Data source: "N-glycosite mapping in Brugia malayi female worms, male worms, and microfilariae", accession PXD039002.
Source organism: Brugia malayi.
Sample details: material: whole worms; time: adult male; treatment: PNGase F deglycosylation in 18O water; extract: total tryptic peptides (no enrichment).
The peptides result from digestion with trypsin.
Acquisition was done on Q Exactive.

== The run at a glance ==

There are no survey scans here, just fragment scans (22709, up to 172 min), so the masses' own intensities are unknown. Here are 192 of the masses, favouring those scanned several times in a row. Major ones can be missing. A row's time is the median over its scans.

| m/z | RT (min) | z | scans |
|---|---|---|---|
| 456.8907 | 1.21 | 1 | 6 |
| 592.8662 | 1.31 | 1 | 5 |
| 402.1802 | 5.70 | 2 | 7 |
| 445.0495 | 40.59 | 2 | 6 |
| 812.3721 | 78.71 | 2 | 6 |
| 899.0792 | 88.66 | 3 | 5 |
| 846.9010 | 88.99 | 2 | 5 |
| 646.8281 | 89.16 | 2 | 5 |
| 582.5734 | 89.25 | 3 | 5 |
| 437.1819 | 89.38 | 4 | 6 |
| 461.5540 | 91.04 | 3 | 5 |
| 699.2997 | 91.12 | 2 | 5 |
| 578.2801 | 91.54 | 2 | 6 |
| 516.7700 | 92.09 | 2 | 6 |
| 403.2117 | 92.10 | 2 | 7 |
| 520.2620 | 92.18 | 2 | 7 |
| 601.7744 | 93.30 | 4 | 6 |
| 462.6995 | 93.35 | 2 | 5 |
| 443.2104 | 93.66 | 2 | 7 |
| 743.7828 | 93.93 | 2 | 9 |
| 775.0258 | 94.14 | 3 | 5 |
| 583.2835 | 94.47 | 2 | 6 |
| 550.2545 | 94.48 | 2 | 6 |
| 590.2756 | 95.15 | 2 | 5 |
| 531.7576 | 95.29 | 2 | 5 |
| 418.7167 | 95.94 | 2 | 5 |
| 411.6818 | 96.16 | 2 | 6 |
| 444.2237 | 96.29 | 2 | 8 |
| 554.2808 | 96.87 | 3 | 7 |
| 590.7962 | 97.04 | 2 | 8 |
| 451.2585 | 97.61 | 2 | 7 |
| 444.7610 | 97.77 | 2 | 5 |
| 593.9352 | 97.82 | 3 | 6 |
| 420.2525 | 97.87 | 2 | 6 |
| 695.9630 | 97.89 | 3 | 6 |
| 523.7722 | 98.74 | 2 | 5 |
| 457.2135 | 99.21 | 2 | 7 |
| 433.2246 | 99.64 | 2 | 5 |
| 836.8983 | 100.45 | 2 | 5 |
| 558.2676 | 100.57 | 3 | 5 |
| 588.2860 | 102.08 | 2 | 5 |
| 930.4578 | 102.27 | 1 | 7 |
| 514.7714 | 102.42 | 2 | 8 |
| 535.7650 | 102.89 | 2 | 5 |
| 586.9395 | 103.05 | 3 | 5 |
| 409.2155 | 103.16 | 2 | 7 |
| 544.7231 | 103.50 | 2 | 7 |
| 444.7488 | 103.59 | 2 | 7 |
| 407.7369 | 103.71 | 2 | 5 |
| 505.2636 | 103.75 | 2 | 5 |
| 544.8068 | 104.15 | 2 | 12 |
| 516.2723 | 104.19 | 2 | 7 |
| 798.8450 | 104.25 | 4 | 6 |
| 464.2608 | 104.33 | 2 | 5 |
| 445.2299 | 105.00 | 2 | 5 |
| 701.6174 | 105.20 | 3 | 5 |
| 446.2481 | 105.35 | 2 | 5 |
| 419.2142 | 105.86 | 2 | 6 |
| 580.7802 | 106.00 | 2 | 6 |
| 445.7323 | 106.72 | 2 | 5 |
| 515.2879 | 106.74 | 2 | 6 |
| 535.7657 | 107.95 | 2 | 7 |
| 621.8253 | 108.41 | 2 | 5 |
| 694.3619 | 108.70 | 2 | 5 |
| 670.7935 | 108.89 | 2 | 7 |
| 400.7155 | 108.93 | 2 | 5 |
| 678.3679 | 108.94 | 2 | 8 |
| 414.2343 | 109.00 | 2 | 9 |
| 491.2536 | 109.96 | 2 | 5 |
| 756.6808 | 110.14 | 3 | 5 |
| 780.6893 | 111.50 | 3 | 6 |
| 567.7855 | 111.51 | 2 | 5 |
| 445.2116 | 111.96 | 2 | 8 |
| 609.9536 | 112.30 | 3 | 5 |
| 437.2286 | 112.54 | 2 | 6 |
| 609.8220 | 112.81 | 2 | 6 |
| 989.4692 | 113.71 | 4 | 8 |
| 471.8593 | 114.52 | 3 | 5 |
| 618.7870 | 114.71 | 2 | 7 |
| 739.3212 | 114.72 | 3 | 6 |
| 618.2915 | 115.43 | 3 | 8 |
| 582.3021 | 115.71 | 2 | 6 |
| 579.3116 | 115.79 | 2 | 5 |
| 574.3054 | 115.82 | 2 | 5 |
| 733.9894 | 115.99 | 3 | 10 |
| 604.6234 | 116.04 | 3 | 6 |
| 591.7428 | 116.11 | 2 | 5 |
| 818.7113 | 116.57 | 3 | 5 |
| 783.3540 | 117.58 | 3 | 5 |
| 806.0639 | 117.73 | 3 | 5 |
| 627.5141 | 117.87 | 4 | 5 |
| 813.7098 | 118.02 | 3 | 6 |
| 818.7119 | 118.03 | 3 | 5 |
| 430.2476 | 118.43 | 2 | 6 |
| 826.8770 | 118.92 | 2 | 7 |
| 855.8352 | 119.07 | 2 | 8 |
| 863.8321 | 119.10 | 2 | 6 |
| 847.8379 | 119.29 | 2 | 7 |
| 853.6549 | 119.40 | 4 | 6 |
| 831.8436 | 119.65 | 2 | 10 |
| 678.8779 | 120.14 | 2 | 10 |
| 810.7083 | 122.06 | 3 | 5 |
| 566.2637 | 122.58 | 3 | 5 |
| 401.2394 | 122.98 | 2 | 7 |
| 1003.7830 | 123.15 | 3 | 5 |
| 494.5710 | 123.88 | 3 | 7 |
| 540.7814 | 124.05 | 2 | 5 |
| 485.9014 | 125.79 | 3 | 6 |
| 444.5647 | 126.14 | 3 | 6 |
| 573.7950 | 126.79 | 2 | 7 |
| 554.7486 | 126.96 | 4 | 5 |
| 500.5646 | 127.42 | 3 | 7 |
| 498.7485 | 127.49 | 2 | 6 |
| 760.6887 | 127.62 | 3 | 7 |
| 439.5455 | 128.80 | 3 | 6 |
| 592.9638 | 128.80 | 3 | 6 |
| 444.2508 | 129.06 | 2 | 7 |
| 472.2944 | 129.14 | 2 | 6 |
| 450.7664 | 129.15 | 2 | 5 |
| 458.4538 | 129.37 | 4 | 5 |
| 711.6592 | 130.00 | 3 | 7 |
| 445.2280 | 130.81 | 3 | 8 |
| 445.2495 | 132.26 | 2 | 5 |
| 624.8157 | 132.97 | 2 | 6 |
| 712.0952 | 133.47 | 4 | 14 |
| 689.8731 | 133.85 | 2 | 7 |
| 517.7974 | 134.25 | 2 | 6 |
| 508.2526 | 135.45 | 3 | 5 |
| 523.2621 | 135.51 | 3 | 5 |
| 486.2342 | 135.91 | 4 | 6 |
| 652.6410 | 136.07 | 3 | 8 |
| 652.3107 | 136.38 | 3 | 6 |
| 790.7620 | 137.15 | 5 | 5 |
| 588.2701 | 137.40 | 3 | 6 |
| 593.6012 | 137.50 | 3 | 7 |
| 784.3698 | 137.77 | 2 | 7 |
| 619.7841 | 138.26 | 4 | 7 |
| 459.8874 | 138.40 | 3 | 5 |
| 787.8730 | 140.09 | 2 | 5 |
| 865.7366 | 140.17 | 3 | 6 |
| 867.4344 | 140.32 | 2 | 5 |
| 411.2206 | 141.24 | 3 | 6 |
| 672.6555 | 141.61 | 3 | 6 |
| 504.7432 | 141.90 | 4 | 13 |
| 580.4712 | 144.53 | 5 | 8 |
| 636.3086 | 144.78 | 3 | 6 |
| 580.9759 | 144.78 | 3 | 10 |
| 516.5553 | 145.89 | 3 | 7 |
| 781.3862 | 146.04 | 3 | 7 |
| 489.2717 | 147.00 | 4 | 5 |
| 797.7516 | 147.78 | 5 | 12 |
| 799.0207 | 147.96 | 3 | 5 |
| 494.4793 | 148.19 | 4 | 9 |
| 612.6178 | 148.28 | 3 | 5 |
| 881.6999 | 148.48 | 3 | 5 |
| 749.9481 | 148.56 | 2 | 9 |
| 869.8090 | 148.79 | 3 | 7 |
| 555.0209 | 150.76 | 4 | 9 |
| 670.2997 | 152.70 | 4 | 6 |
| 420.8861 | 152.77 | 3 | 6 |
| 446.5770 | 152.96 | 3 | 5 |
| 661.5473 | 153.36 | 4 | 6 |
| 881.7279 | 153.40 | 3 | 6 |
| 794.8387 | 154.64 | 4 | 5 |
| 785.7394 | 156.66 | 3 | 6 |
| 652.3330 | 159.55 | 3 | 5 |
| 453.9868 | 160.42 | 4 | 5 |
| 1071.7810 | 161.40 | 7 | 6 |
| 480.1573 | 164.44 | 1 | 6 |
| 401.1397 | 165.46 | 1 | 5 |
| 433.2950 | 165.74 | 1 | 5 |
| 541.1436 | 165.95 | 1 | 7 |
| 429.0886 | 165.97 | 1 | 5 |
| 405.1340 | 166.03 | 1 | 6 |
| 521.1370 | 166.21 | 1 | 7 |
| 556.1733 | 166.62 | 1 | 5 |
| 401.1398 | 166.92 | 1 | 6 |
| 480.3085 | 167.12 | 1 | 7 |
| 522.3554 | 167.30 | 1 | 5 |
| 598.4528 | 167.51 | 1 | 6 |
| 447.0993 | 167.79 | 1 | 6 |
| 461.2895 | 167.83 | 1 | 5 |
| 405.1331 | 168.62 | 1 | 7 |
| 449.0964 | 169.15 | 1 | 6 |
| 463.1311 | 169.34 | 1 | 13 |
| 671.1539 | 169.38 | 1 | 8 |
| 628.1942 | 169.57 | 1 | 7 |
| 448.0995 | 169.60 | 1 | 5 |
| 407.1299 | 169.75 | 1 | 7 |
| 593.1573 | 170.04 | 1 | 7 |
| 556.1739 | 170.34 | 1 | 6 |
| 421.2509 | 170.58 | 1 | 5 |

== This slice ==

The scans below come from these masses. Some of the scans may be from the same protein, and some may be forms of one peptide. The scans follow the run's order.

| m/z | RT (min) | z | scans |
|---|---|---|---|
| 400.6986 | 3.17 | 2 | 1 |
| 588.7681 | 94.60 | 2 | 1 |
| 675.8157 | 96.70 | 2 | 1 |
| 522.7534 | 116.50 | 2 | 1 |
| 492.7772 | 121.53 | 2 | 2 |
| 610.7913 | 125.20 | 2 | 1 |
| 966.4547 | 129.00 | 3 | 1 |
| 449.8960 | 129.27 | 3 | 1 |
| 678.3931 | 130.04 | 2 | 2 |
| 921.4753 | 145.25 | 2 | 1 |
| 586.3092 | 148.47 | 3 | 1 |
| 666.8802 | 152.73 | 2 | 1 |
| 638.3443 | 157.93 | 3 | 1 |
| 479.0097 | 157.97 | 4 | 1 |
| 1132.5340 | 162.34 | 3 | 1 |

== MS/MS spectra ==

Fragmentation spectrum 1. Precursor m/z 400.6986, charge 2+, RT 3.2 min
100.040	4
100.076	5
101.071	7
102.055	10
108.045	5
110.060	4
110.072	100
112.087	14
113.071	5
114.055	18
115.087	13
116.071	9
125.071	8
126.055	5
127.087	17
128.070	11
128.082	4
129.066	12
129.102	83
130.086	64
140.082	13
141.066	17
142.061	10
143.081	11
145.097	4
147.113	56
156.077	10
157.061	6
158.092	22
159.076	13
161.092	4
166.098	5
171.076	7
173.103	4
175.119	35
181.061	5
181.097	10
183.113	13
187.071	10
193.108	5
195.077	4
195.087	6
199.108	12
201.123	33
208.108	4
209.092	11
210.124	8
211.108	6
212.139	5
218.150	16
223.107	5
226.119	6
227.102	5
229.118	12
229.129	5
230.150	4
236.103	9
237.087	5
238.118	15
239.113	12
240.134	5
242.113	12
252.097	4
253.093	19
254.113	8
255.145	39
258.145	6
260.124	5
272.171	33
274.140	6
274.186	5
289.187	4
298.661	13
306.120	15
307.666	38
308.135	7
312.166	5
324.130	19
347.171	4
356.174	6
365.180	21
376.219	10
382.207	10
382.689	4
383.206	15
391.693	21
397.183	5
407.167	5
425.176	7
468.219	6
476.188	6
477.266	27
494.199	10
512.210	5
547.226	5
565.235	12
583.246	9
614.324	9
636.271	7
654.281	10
Putative peptide: ADHTSAAK - 0.99
Fragment matches:
- imm. H, 110.072
- internal AA-CO, 115.087
- y1-H2O, 129.102
- y1-NH3, 130.086
- internal AA, 143.081
- y1, 147.113
- a2, 159.076
- b2, 187.071
- y2-NH3, 201.123
- y2, 218.150
- internal HT, 239.113
- internal TSA-H2O, 242.113
- internal DH, 253.093
- internal TSA, 260.124
- y3, 289.187
- y6-H2O^2, 298.661
- b3-H2O, 306.120
- y6^2, 307.666
- b3, 324.130
- y7-H2O^2, 356.174
- y7^2, 365.180
- y4, 376.219
- precursor-H2O^2, 391.693
- a4, 397.183
- b4-H2O, 407.167
- b4, 425.176
- y5, 477.266
- b5-H2O, 494.199
- b5, 512.210
- b6-H2O, 565.235
- b6, 583.246
- y6, 614.324
- b7-H2O, 636.271
- b7, 654.281

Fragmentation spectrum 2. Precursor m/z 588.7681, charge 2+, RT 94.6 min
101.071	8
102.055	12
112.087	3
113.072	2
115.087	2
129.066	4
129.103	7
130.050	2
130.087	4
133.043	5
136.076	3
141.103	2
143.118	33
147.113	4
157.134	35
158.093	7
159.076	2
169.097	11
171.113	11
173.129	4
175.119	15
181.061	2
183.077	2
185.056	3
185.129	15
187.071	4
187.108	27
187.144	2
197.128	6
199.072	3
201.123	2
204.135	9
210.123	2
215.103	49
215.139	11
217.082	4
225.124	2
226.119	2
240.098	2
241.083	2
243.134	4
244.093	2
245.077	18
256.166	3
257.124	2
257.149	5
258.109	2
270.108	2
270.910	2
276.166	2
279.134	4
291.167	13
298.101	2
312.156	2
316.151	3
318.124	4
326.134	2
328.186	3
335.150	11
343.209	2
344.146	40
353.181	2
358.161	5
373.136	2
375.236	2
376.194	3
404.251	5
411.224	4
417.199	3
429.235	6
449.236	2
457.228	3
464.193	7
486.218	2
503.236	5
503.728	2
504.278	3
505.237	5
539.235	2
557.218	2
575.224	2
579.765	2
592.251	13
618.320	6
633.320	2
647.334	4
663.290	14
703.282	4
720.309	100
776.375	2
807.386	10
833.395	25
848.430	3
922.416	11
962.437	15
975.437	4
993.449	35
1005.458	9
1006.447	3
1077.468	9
Putative peptide: VDEIGAQEC(cam)R - 0.99
Fragment matches:
- imm. Q, 101.071
- imm. E, 102.055
- imm. R-NH3, 112.087
- internal GA, 129.066
- imm. C(cam), 133.043
- internal IG-CO, 143.118
- y1-NH3, 158.093
- internal IG, 171.113
- y1, 175.119
- a2, 187.108
- b2, 215.103
- internal EI-CO, 215.139
- internal DE-CO, 217.082
- internal EI-H2O, 225.124
- internal QE-H2O, 240.098
- internal EI, 243.134
- internal DE, 245.077
- internal GAQ, 257.124
- internal QE, 258.109
- a3, 316.151
- y2-NH3, 318.124
- b3-H2O, 326.134
- y2, 335.150
- b3, 344.146
- internal DEI, 358.161
- y7^2, 417.199
- a4, 429.235
- b4, 457.228
- y3, 464.193
- y9^2, 539.235
- y4-NH3, 575.224
- precursor-H2O^2, 579.765
- y4, 592.251
- y5, 663.290
- y6-NH3, 703.282
- y6, 720.309
- y7, 833.395
- y8, 962.437
- y9, 1077.468
Further peaks fit a co-eluting peptide: AIADSSEEVTR, charge 2, m/z 589.29; its peaks: b2 185.129, b3 256.166, y2 276.166, y3 375.236, y4 504.278, y5 633.320, y7 807.386, y8 922.416, y9 993.449

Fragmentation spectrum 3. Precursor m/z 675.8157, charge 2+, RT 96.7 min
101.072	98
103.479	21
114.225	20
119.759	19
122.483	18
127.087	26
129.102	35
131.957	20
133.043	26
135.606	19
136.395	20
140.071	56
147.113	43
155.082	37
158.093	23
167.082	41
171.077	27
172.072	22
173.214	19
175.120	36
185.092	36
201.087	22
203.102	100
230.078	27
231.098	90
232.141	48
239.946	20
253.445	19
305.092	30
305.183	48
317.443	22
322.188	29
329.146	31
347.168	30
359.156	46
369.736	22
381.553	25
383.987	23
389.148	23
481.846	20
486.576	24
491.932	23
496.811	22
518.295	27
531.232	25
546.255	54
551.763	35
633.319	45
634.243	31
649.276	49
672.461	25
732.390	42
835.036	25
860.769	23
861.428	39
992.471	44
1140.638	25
Putative peptide: TEQMEVDNVSAK - 0.99
Fragment matches:
- imm. Q, 101.072
- y1-H2O, 129.102
- y1, 147.113
- a2, 203.102
- b2, 231.098
- y3, 305.183
- internal VDN, 329.146
- b3, 359.156
- internal EQM, 389.148
- y5, 518.295
- y10-H2O^2, 551.763
- y6, 633.319
- y7, 732.390
- y8, 861.428
- y9, 992.471

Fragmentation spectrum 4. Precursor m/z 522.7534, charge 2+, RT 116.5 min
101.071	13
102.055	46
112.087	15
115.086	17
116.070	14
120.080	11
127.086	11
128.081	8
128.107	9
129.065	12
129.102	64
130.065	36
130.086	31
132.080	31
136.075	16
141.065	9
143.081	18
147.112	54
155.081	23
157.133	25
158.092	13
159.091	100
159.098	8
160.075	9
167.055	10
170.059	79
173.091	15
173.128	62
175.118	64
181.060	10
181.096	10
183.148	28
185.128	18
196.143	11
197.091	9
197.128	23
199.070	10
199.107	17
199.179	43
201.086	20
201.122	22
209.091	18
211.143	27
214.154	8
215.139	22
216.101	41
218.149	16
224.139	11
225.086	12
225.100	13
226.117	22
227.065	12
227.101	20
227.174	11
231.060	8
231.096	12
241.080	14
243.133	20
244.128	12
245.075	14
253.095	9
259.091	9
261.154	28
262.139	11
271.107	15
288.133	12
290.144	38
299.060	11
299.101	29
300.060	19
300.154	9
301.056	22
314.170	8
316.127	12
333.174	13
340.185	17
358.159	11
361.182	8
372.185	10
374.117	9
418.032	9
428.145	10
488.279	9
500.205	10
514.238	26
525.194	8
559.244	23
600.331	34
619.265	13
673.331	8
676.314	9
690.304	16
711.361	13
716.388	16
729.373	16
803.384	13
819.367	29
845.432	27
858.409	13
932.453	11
Putative peptide: WEEPLENK - 0.85
Fragment matches:
- imm. E, 102.055
- y1-H2O, 129.102
- y1-NH3, 130.086
- y1, 147.112
- imm. W, 159.091
- y2-NH3, 244.128
- y2, 261.154
- a2, 288.133
- b2, 316.127
- y3-H2O, 372.185
- precursor-NH3^2, 514.238
- y5, 600.331
- y6-H2O, 711.361
- y6, 729.373
- y7, 858.409

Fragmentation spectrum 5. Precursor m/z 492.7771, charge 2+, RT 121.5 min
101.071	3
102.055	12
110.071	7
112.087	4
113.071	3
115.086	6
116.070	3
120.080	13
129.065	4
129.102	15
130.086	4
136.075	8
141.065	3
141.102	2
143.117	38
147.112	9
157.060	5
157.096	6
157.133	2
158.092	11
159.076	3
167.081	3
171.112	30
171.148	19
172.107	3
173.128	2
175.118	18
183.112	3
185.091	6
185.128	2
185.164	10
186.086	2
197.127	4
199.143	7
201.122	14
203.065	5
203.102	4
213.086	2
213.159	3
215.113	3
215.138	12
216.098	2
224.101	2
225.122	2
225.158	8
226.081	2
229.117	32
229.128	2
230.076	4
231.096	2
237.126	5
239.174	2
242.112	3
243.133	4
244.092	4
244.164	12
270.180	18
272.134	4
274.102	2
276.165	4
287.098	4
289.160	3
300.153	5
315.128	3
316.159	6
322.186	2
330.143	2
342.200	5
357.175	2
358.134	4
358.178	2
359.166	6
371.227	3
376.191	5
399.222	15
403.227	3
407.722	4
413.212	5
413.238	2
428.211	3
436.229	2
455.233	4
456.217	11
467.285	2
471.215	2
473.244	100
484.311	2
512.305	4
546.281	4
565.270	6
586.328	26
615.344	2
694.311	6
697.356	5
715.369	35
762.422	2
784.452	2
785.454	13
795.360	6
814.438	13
Putative peptide: GLVEIPSGGR - 0.99
Fragment matches:
- imm. E, 102.055
- imm. R-NH3, 112.087
- a2, 143.117
- internal PS-CO, 157.096
- y1-NH3, 158.092
- internal PS-H2O, 167.081
- b2, 171.112
- y1, 175.118
- internal PS, 185.091
- internal LV-CO, 185.164
- internal VE-CO, 201.122
- internal LV, 213.159
- y2-NH3, 215.113
- internal EI-CO, 215.138
- internal PSG-H2O, 224.101
- internal EI-H2O, 225.122
- internal VE, 229.117
- y5^2, 237.126
- internal PSG, 242.112
- internal EI, 243.133
- b3, 270.180
- y3-NH3, 272.134
- y3, 289.160
- internal LVE, 342.200
- y4-H2O, 358.178
- y4-NH3, 359.166
- a4, 371.227
- y4, 376.191
- b4, 399.222
- y8^2, 407.722
- y5-H2O, 455.233
- y5-NH3, 456.217
- y5, 473.244
- a5, 484.311
- b5, 512.305
- y6, 586.328
- y7-H2O, 697.356
- y7, 715.369
- y8, 814.438

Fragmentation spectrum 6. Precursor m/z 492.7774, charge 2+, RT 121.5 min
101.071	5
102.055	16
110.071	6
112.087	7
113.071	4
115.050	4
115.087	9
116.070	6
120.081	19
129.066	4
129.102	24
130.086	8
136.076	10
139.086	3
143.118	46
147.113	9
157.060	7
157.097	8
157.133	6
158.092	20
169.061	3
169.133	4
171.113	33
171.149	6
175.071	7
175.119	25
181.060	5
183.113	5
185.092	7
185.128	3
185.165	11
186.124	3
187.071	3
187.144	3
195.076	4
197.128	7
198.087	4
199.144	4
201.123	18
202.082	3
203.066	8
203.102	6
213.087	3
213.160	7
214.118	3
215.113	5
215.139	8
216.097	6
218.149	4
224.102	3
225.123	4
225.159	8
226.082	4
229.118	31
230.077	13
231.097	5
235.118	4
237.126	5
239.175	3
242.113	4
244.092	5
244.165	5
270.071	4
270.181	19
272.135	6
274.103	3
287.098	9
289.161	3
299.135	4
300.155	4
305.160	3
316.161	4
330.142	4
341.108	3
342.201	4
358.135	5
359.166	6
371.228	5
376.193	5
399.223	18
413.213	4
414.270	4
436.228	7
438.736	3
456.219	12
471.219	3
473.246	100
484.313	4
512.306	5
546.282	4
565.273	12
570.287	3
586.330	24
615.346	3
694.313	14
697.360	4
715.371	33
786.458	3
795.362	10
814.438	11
Same precursor as scan 5 and at about the same time. Shared peaks include scan 5's y1, y3, y4, y5, y5^2, y6, y7 and y8.
Putative peptide: GLVEIPSGGR - 0.99
Fragment matches:
- imm. E, 102.055
- imm. R-NH3, 112.087
- internal GG, 115.050
- a2, 143.118
- internal PS-CO, 157.097
- y1-NH3, 158.092
- b2, 171.113
- y1, 175.119
- internal PS, 185.092
- internal LV-CO, 185.165
- internal VE-CO, 201.123
- internal SGG, 202.082
- internal LV, 213.160
- y2-NH3, 215.113
- internal PSG-H2O, 224.102
- internal VE, 229.118
- y5^2, 237.126
- internal PSG, 242.113
- b3, 270.181
- y3-NH3, 272.135
- y3, 289.161
- internal PSGG, 299.135
- internal LVE, 342.201
- y4-NH3, 359.166
- a4, 371.228
- y4, 376.193
- b4, 399.223
- y5-NH3, 456.219
- y5, 473.246
- a5, 484.313
- b5, 512.306
- y6, 586.330
- y7-H2O, 697.360
- y7, 715.371
- y8, 814.438

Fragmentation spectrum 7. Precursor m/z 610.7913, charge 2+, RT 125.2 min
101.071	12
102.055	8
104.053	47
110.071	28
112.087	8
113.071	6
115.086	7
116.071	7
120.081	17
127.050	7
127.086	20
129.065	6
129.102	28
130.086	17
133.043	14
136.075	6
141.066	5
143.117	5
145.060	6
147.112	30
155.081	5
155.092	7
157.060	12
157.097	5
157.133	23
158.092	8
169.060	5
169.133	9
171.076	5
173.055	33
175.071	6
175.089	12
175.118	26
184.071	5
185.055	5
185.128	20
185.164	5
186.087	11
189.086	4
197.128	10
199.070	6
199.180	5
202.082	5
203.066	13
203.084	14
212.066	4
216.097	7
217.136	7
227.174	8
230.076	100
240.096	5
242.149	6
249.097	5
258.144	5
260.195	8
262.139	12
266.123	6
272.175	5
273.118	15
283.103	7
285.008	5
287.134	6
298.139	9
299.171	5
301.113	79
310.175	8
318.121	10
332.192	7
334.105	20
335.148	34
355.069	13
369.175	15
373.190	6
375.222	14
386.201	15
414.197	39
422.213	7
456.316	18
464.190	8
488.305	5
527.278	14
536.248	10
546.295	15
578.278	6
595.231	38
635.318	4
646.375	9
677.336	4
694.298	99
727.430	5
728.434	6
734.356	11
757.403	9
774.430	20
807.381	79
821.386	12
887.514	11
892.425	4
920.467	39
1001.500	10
Putative peptide: DGGALIVMEC(cam)R - 0.99
Fragment matches:
- internal GA-CO, 101.071
- imm. E, 102.055
- imm. M, 104.053
- imm. R-NH3, 112.087
- internal GA, 129.065
- imm. C(cam), 133.043
- a2, 145.060
- internal AL-CO, 157.133
- y1-NH3, 158.092
- b2, 173.055
- y1, 175.118
- internal AL, 185.128
- internal GGA, 186.087
- internal LI-CO, 199.180
- a3, 202.082
- b3-H2O, 212.066
- internal LI, 227.174
- b3, 230.076
- internal GAL, 242.149
- a4, 273.118
- b4-H2O, 283.103
- internal GGAL, 299.171
- b4, 301.113
- y2-NH3, 318.121
- y2, 335.148
- a5, 386.201
- b5, 414.197
- y3, 464.190
- b6, 527.278
- y4, 595.231
- y5, 694.298
- y6, 807.381
- y7, 920.467

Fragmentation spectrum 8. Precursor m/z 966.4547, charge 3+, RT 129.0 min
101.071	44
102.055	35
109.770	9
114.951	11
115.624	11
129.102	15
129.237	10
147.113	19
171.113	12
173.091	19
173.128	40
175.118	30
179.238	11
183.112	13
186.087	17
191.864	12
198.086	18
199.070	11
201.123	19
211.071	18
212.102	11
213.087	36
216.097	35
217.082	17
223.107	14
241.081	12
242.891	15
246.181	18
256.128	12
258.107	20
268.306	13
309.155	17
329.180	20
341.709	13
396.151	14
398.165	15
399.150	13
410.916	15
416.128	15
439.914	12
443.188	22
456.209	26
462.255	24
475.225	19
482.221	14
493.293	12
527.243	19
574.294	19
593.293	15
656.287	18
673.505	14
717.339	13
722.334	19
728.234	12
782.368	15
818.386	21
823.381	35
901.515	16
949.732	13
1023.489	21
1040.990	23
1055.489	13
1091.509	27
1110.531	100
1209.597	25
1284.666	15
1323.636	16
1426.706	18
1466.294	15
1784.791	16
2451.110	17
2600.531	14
Putative peptide: SIQSETATPTQEAETNVSSITEMSEVK - 0.99
Fragment matches:
- imm. Q, 101.071
- imm. E, 102.055
- y1-H2O, 129.102
- y1, 147.113
- a2, 173.128
- b2-H2O, 183.112
- b2, 201.123
- y2, 246.181
- b3, 329.180
- internal PTQE, 456.209
- y4, 462.255
- b5-H2O, 527.243
- y5, 593.293
- internal PTQEAE, 656.287
- b7, 717.339
- y6, 722.334
- b8, 818.386
- y7, 823.381
- y9, 1023.489
- y10, 1110.531
- y11, 1209.597
- y12, 1323.636

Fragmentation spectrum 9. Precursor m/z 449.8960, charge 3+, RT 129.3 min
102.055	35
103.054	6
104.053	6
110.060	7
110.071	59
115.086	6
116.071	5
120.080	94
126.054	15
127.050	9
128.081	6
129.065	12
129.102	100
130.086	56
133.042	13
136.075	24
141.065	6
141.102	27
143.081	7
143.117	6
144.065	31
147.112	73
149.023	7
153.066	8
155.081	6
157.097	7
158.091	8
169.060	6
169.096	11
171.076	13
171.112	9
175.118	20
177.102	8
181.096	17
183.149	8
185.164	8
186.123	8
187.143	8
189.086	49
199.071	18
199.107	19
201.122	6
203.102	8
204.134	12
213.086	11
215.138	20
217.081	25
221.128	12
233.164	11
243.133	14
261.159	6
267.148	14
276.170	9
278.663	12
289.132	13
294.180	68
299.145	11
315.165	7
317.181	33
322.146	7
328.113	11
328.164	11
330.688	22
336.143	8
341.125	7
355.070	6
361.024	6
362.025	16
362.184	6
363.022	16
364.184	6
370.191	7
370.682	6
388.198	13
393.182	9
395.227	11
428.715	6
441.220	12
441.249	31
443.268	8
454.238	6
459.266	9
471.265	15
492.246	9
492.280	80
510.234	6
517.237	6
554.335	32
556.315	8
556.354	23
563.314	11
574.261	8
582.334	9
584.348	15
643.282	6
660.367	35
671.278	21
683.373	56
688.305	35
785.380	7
Putative peptide: C(cam)KVEGNPAPTFK - 0.99
Fragment matches:
- imm. E, 102.055
- imm. F, 120.080
- y1-H2O, 129.102
- y1-NH3, 130.086
- a1, 133.042
- y1, 147.112
- y2-H2O, 276.170
- b2, 289.132
- y2, 294.180
- y6^2, 330.688
- b6-NH3^2, 336.143
- b3-H2O, 370.191
- b3, 388.198
- b7^2, 393.182
- y3, 395.227
- y4, 492.280
- b4, 517.237
- y5, 563.314
- b5, 574.261
- y6, 660.367
- b6-NH3, 671.278
- b6, 688.305

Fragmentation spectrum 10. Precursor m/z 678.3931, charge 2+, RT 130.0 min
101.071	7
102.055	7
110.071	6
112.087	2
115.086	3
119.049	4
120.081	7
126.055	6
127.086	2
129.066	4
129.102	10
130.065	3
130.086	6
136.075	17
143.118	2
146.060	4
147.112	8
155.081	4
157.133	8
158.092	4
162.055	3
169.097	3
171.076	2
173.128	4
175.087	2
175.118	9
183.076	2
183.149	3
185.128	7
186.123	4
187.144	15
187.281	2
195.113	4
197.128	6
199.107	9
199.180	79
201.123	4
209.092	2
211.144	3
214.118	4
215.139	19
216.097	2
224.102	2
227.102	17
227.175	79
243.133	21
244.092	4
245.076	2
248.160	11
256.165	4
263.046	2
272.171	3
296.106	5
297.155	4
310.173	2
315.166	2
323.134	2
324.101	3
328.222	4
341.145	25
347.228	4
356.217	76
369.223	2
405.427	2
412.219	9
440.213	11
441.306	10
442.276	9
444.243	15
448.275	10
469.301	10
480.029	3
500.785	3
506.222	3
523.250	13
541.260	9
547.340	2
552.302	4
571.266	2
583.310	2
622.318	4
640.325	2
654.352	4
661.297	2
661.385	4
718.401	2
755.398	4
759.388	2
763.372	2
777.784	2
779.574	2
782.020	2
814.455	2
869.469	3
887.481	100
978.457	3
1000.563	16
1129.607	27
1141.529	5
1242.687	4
Putative peptide: ILEIPENVTVTK - 0.99
Fragment matches:
- imm. E, 102.055
- y1-H2O, 129.102
- y1-NH3, 130.086
- y1, 147.112
- internal VT-CO, 173.128
- internal IP-CO, 183.149
- internal NV-CO, 186.123
- internal PE-CO, 199.107
- a2, 199.180
- internal VT, 201.123
- internal PE-H2O, 209.092
- internal IP, 211.144
- internal NV, 214.118
- internal LE-CO, 215.139
- internal EN-CO, 216.097
- internal PE, 227.102
- b2, 227.175
- internal LE, 243.133
- internal EN, 244.092
- y2, 248.160
- internal NVT-H2O, 297.155
- internal NVT, 315.166
- internal PEN-H2O, 323.134
- a3, 328.222
- internal PEN, 341.145
- y3, 347.228
- b3, 356.217
- internal PENV, 440.213
- a4, 441.306
- y8^2, 444.243
- y4, 448.275
- b4, 469.301
- y9^2, 500.785
- internal PENVT, 541.260
- y5, 547.340
- internal PENVTV, 640.325
- y6, 661.385
- y8-H2O, 869.469
- y8, 887.481
- y9, 1000.563
- y10, 1129.607
- y11, 1242.687

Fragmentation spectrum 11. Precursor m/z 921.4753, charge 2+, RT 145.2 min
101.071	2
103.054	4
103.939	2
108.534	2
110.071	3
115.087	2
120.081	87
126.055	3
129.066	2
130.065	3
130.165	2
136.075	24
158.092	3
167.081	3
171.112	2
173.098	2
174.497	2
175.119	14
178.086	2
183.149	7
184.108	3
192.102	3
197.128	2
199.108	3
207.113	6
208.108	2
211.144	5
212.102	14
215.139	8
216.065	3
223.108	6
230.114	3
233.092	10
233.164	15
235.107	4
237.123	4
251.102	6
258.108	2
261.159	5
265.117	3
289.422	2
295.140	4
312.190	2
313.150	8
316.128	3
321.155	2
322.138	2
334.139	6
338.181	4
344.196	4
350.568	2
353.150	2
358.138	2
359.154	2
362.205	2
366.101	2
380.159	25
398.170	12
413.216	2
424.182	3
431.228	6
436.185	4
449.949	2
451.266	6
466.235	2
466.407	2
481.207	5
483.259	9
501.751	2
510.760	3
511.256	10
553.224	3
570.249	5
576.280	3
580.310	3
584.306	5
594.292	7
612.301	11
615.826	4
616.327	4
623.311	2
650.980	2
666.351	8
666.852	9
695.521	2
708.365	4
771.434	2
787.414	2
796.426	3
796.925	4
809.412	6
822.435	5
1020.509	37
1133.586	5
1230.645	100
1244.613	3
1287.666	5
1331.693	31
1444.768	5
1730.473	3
Putative peptide: YSFITPLPNTQEIYR - 0.99
Fragment matches:
- imm. Q, 101.071
- imm. F, 120.081
- imm. Y, 136.075
- y1-NH3, 158.092
- internal TP-CO, 171.112
- y1, 175.119
- internal PL-CO, 183.149
- internal PN-CO, 184.108
- internal IT-H2O, 197.128
- internal TP, 199.108
- internal SF-CO, 207.113
- internal PL, 211.144
- internal PN, 212.102
- internal IT, 215.139
- a2, 223.108
- internal TQ, 230.114
- b2-H2O, 233.092
- internal FI-CO, 233.164
- internal SF, 235.107
- b2, 251.102
- internal QE, 258.108
- internal FI, 261.159
- internal PNT-H2O, 295.140
- internal ITP, 312.190
- internal PNT, 313.150
- y2-NH3, 321.155
- y2, 338.181
- internal FIT-H2O, 344.196
- internal TQE, 359.154
- internal FIT, 362.205
- b3-H2O, 380.159
- b3, 398.170
- y3, 451.266
- a4, 483.259
- y8-H2O^2, 501.751
- y8^2, 510.760
- b4, 511.256
- internal PNTQE, 570.249
- y4, 580.310
- a5, 584.306
- b5-H2O, 594.292
- b5, 612.301
- y10^2, 615.826
- y10^2+i, 616.327
- y11^2, 666.351
- y11^2+i, 666.852
- y5, 708.365
- y13-H2O^2, 787.414
- y13^2, 796.426
- y13^2+i, 796.925
- y6, 809.412
- b7, 822.435
- y8, 1020.509
- y9, 1133.586
- y10, 1230.645
- y11, 1331.693
- y12, 1444.768

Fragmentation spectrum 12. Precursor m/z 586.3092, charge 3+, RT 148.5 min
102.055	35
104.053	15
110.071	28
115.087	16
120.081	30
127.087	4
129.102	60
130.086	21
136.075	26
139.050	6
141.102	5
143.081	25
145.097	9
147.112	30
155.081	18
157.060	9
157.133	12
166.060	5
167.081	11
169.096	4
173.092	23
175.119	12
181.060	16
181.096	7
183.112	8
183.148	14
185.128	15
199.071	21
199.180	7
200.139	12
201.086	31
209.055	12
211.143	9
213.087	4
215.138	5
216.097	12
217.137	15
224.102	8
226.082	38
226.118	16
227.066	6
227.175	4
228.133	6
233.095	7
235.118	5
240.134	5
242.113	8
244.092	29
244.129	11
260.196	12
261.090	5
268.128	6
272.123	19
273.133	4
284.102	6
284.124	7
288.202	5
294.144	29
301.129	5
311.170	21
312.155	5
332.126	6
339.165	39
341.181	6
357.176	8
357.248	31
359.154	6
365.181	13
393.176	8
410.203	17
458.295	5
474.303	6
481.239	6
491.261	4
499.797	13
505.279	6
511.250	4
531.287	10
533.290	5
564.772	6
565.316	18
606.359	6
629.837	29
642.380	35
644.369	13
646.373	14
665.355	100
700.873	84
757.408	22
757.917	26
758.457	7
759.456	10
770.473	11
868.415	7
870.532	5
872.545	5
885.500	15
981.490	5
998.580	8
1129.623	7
Putative peptide: ENLAAEMLDKPSTPLK - 0.99
Fragment matches:
- a1, 102.055
- imm. M, 104.053
- internal AA-CO, 115.087
- y1-H2O, 129.102
- y1-NH3, 130.086
- internal AA, 143.081
- y1, 147.112
- internal LA-CO, 157.133
- internal AE-CO, 173.092
- internal PL-CO, 183.148
- internal LA, 185.128
- internal NL-CO, 200.139
- internal AE, 201.086
- internal PL, 211.143
- a2, 216.097
- b2-H2O, 226.082
- b2-NH3, 227.066
- internal NL, 228.133
- internal EM-CO, 233.095
- b2, 244.092
- internal DK, 244.129
- y2, 260.196
- internal EM, 261.090
- internal AAE, 272.123
- internal AEM, 332.126
- b3-H2O, 339.165
- internal DKP, 341.181
- b3, 357.176
- y3, 357.248
- b4-H2O, 410.203
- y4, 458.295
- b5-H2O, 481.239
- y9^2, 499.797
- y14^3, 505.279
- y10^2, 565.316
- y11^2, 629.837
- y6, 642.380
- y12^2, 665.355
- y13^2, 700.873
- y7, 770.473
- y8, 885.500
- y9, 998.580
- y10, 1129.623

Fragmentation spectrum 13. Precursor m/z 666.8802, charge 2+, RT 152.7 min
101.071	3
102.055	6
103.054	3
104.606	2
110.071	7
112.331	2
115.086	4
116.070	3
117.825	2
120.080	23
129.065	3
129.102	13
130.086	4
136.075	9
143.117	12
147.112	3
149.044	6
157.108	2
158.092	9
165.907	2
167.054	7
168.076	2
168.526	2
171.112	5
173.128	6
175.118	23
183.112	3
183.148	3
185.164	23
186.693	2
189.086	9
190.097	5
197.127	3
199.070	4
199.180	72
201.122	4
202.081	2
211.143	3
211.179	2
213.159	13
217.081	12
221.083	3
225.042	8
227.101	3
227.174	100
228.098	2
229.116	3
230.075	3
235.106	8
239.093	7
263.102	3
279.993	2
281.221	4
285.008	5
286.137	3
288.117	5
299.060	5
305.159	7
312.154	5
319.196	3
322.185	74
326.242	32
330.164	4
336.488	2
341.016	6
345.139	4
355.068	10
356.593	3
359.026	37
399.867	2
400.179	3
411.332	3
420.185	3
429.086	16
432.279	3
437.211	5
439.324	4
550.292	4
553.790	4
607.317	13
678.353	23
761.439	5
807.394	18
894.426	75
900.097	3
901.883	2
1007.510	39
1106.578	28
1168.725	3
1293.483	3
Putative peptide: LLVISEAGLDFR - 0.99
Fragment matches:
- internal AG-CO, 101.071
- imm. E, 102.055
- imm. F, 120.080
- internal AG, 129.065
- y1-H2O, 157.108
- y1-NH3, 158.092
- internal IS-CO, 173.128
- y1, 175.118
- internal IS-H2O, 183.112
- internal LV-CO, 185.164
- internal SE-CO, 189.086
- internal SE-H2O, 199.070
- a2, 199.180
- internal IS, 201.122
- internal LV, 213.159
- internal SE, 217.081
- b2, 227.174
- internal LD, 229.116
- internal DF-CO, 235.106
- internal DF, 263.102
- internal GLD, 286.137
- internal SEA, 288.117
- y2-NH3, 305.159
- internal ISE-H2O, 312.154
- y2, 322.185
- b3, 326.242
- internal ISE, 330.164
- internal SEAG, 345.139
- a4, 411.332
- y3-NH3, 420.185
- y3, 437.211
- b4, 439.324
- y4, 550.292
- y10^2, 553.790
- y5, 607.317
- y6, 678.353
- y7, 807.394
- y8, 894.426
- y9, 1007.510
- y10, 1106.578
Further peaks fit a co-eluting peptide: AVNDIGQSEPLISEIITAK, charge 3, m/z 666.70; its peaks: y1 147.112, b2 171.112, y3 319.196, b4 400.179, y4 432.279, y7 761.439

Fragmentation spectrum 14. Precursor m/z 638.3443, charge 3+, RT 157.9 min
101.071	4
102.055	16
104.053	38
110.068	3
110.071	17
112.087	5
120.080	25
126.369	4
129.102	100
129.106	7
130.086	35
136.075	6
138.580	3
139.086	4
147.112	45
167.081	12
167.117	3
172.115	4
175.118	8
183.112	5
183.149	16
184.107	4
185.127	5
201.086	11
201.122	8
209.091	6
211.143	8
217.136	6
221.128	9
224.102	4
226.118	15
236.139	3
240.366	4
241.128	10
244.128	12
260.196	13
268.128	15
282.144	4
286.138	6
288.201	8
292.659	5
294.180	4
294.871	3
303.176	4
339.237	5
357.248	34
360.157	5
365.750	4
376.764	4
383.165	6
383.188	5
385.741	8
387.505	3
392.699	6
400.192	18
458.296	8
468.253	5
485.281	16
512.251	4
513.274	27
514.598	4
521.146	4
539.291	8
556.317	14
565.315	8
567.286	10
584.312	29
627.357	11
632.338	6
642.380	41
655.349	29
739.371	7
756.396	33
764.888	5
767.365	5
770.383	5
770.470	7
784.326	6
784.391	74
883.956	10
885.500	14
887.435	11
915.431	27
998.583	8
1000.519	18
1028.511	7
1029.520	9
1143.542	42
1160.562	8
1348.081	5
Compared with scan 12, the neutral mass is about 156.11 Da heavier. The peaks in common include scan 12's y2, y3, y4, y6, y7, y8, y9 and y10^2. Moved by the same mass: scan 12's b2 to 400.192 (b3 here), b3 to 513.274 (b4 here).
Putative peptide: RENLAAEMLDKPSTPLK - 0.99
Fragment matches:
- imm. E, 102.055
- imm. M, 104.053
- imm. R-NH3, 112.087
- y1-H2O, 129.102
- y1-NH3, 130.086
- y1, 147.112
- internal PL-CO, 183.149
- internal LA, 185.127
- internal AE, 201.086
- internal PL, 211.143
- internal DK, 244.128
- y2, 260.196
- internal PST-H2O, 268.128
- internal PST, 286.138
- b5^2, 292.659
- y3-H2O, 339.237
- y3, 357.248
- internal MLD, 360.157
- b3-NH3, 383.165
- internal PSTP, 383.188
- y7^2, 385.741
- b7^2, 392.699
- b3, 400.192
- y4, 458.296
- a4, 485.281
- b4, 513.274
- a5, 556.317
- y10^2, 565.315
- b5-NH3, 567.286
- b5, 584.312
- a6, 627.357
- precursor-H2O^3, 632.338
- y6, 642.380
- b6, 655.349
- a7, 756.396
- b7-NH3, 767.365
- y7, 770.470
- b7, 784.391
- b16^2, 883.956
- y8, 885.500
- a8, 887.435
- b8, 915.431
- y9, 998.583
- a9, 1000.519
- b9, 1028.511
- b10, 1143.542

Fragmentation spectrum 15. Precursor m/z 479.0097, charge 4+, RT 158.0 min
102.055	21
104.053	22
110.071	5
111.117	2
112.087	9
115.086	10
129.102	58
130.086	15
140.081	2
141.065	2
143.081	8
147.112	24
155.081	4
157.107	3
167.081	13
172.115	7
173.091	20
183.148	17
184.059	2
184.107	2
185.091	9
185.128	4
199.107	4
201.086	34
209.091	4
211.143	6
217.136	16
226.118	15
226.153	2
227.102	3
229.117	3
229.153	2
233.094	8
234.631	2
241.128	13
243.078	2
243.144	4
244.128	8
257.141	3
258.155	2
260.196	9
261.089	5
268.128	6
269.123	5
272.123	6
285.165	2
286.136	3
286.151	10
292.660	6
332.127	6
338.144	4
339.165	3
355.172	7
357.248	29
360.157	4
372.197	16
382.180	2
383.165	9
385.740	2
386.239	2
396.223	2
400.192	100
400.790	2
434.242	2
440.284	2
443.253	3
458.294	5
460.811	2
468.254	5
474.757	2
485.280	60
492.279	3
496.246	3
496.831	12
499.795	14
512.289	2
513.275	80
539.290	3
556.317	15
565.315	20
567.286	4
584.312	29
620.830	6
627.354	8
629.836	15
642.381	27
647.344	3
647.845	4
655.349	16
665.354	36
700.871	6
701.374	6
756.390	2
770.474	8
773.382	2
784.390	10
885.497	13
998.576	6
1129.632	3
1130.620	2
The same neutral mass as scan 14, at another charge and at about the same time. Recurring here: that scan's y3, y4, y6, y7, y7^2, y8, y9 and y10^2.
Putative peptide: RENLAAEMLDKPSTPLK - 0.99
Fragment matches:
- imm. E, 102.055
- imm. M, 104.053
- imm. R-NH3, 112.087
- internal AA-CO, 115.086
- y1-H2O, 129.102
- y1-NH3, 130.086
- internal AA, 143.081
- y1, 147.112
- internal PS-H2O, 167.081
- internal AE-CO, 173.091
- internal PL-CO, 183.148
- internal PS, 185.091
- internal LA, 185.128
- internal TP, 199.107
- internal AE, 201.086
- internal PL, 211.143
- internal KP, 226.153
- internal LD, 229.117
- internal EM-CO, 233.094
- internal EM-H2O, 243.078
- internal DK, 244.128
- b4^2, 257.141
- a2, 258.155
- y2, 260.196
- internal EM, 261.089
- internal PST-H2O, 268.128
- b2-NH3, 269.123
- internal AAE, 272.123
- internal PST, 286.136
- b2, 286.151
- b5^2, 292.660
- internal AEM, 332.127
- y3, 357.248
- internal MLD, 360.157
- a3, 372.197
- b3-H2O, 382.180
- b3-NH3, 383.165
- y7^2, 385.740
- b3, 400.192
- y4-H2O, 440.284
- y8^2, 443.253
- y4, 458.294
- a4, 485.280
- b4-NH3, 496.246
- y9^2, 499.795
- b4, 513.275
- a5, 556.317
- y10^2, 565.315
- b5-NH3, 567.286
- b5, 584.312
- y11-H2O^2, 620.830
- a6, 627.354
- y11^2, 629.836
- y6, 642.381
- b6, 655.349
- y12^2, 665.354
- y13^2, 700.871
- y13^2+i, 701.374
- y7, 770.474
- b7, 784.390
- y8, 885.497
- y9, 998.576
- y10, 1129.632

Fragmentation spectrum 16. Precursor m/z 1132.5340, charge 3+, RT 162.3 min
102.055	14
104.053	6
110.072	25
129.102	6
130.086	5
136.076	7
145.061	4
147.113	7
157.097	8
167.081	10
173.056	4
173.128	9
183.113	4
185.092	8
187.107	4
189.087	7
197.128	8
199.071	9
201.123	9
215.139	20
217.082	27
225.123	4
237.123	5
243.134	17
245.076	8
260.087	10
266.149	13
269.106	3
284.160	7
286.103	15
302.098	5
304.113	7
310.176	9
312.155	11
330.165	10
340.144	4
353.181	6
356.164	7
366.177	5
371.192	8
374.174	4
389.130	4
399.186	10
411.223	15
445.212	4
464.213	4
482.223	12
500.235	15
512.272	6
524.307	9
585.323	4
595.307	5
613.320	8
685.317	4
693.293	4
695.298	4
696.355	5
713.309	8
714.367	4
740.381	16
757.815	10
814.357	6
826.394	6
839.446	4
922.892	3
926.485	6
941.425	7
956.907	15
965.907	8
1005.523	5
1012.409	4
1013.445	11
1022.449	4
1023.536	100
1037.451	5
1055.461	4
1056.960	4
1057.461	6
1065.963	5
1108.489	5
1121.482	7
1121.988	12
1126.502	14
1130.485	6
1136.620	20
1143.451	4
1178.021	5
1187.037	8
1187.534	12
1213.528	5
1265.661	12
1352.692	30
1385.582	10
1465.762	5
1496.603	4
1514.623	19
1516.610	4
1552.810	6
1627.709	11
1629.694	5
Putative peptide: ELMAMHLDGGASGDEISESISELPSVSEITYK - 0.99
Fragment matches:
- a1, 102.055
- imm. M, 104.053
- imm. H, 110.072
- y1-H2O, 129.102
- y1-NH3, 130.086
- imm. Y, 136.076
- internal SG, 145.061
- y1, 147.113
- internal PS-CO, 157.097
- internal PS-H2O, 167.081
- internal DG, 173.056
- internal IS-CO, 173.128
- internal IS-H2O, 183.113
- internal PS, 185.092
- internal SV, 187.107
- internal SE-CO, 189.087
- internal SE-H2O, 199.071
- internal IS, 201.123
- a2, 215.139
- internal SE, 217.082
- b2-H2O, 225.123
- b2, 243.134
- internal DE, 245.076
- internal SGD, 260.087
- internal PSV-H2O, 266.149
- internal MH, 269.106
- internal PSV, 284.160
- internal SES-H2O, 286.103
- internal GDE, 302.098
- internal SES, 304.113
- y2, 310.176
- internal EIS-H2O, 312.155
- internal EIS, 330.165
- internal AMH, 340.144
- b3-H2O, 356.164
- internal HLD, 366.177
- internal PSVS, 371.192
- b3, 374.174
- internal SGDE, 389.130
- y3, 411.223
- b4, 445.212
- internal PSVSE, 500.235
- y9^2, 512.272
- y4, 524.307
- internal PSVSEI, 613.320
- a6, 685.317
- b14^2, 693.293
- b6-H2O, 695.298
- b6, 713.309
- y6, 740.381
- b15^2, 757.815
- b16^2, 814.357
- b7, 826.394
- y7, 839.446
- y8, 926.485
- b8, 941.425
- b19-H2O^2, 956.907
- b19^2, 965.907
- y9-H2O, 1005.523
- b20-H2O^2, 1013.445
- b20^2, 1022.449
- y9, 1023.536
- b10-H2O, 1037.451
- b10, 1055.461
- b21-H2O^2, 1056.960
- b21-H2O^2+i, 1057.461
- b21^2, 1065.963
- b11-H2O, 1108.489
- b22-H2O^2, 1121.482
- b22-H2O^2+i, 1121.988
- b11, 1126.502
- b22^2, 1130.485
- y10, 1136.620
- b23-H2O^2, 1178.021
- b23^2, 1187.037
- b23^2+i, 1187.534
- b12, 1213.528
- y11, 1265.661
- y12, 1352.692
- b14, 1385.582
- b15-H2O, 1496.603
- b15, 1514.623
- y14, 1552.810
- b16, 1627.709

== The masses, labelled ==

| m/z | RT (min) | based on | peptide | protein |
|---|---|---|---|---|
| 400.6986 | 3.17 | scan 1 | ADHTSAAK | bma-unc-22 |
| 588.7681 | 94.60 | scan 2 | VDEIGAQEC(cam)R | bma-unc-22 |
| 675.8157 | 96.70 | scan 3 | TEQMEVDNVSAK | bma-unc-22 |
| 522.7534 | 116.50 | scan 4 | WEEPLENK | bma-unc-22 |
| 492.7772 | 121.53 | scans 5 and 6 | GLVEIPSGGR | bma-unc-22 |
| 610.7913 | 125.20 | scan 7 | DGGALIVMEC(cam)R | bma-unc-22 |
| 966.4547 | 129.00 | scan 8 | SIQSETATPTQEAETNVSSITEMSEVK | bma-unc-22 |
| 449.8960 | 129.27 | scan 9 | C(cam)KVEGNPAPTFK | bma-unc-22 |
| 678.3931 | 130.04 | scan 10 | ILEIPENVTVTK | bma-unc-22 |
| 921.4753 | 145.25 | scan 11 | YSFITPLPNTQEIYR | bma-unc-22 |
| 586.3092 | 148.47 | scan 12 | ENLAAEMLDKPSTPLK | bma-unc-22 |
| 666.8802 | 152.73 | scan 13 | LLVISEAGLDFR | bma-unc-22 |
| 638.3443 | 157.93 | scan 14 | RENLAAEMLDKPSTPLK | bma-unc-22 |
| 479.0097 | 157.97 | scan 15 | RENLAAEMLDKPSTPLK | bma-unc-22 |
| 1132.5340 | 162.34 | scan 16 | ELMAMHLDGGASGDEISESISELPSVSEITYK | bma-unc-22 |

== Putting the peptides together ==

- Scans 1, 2, 3, 4, 5, 6, 7, 8, 9, 10, 11, 12, 13, 14, 15 and 16: 14 peptides of non-specific serine/threonine protein kinase (bma-unc-22, A0A0K0JSP5). These scans cover residues 124-134, 266-304, 356-363, 378-387, 497-528, 557-573, 583-594, 602-613, 617-626, 670-681, 726-733 and 818-832 of its 6796 residues.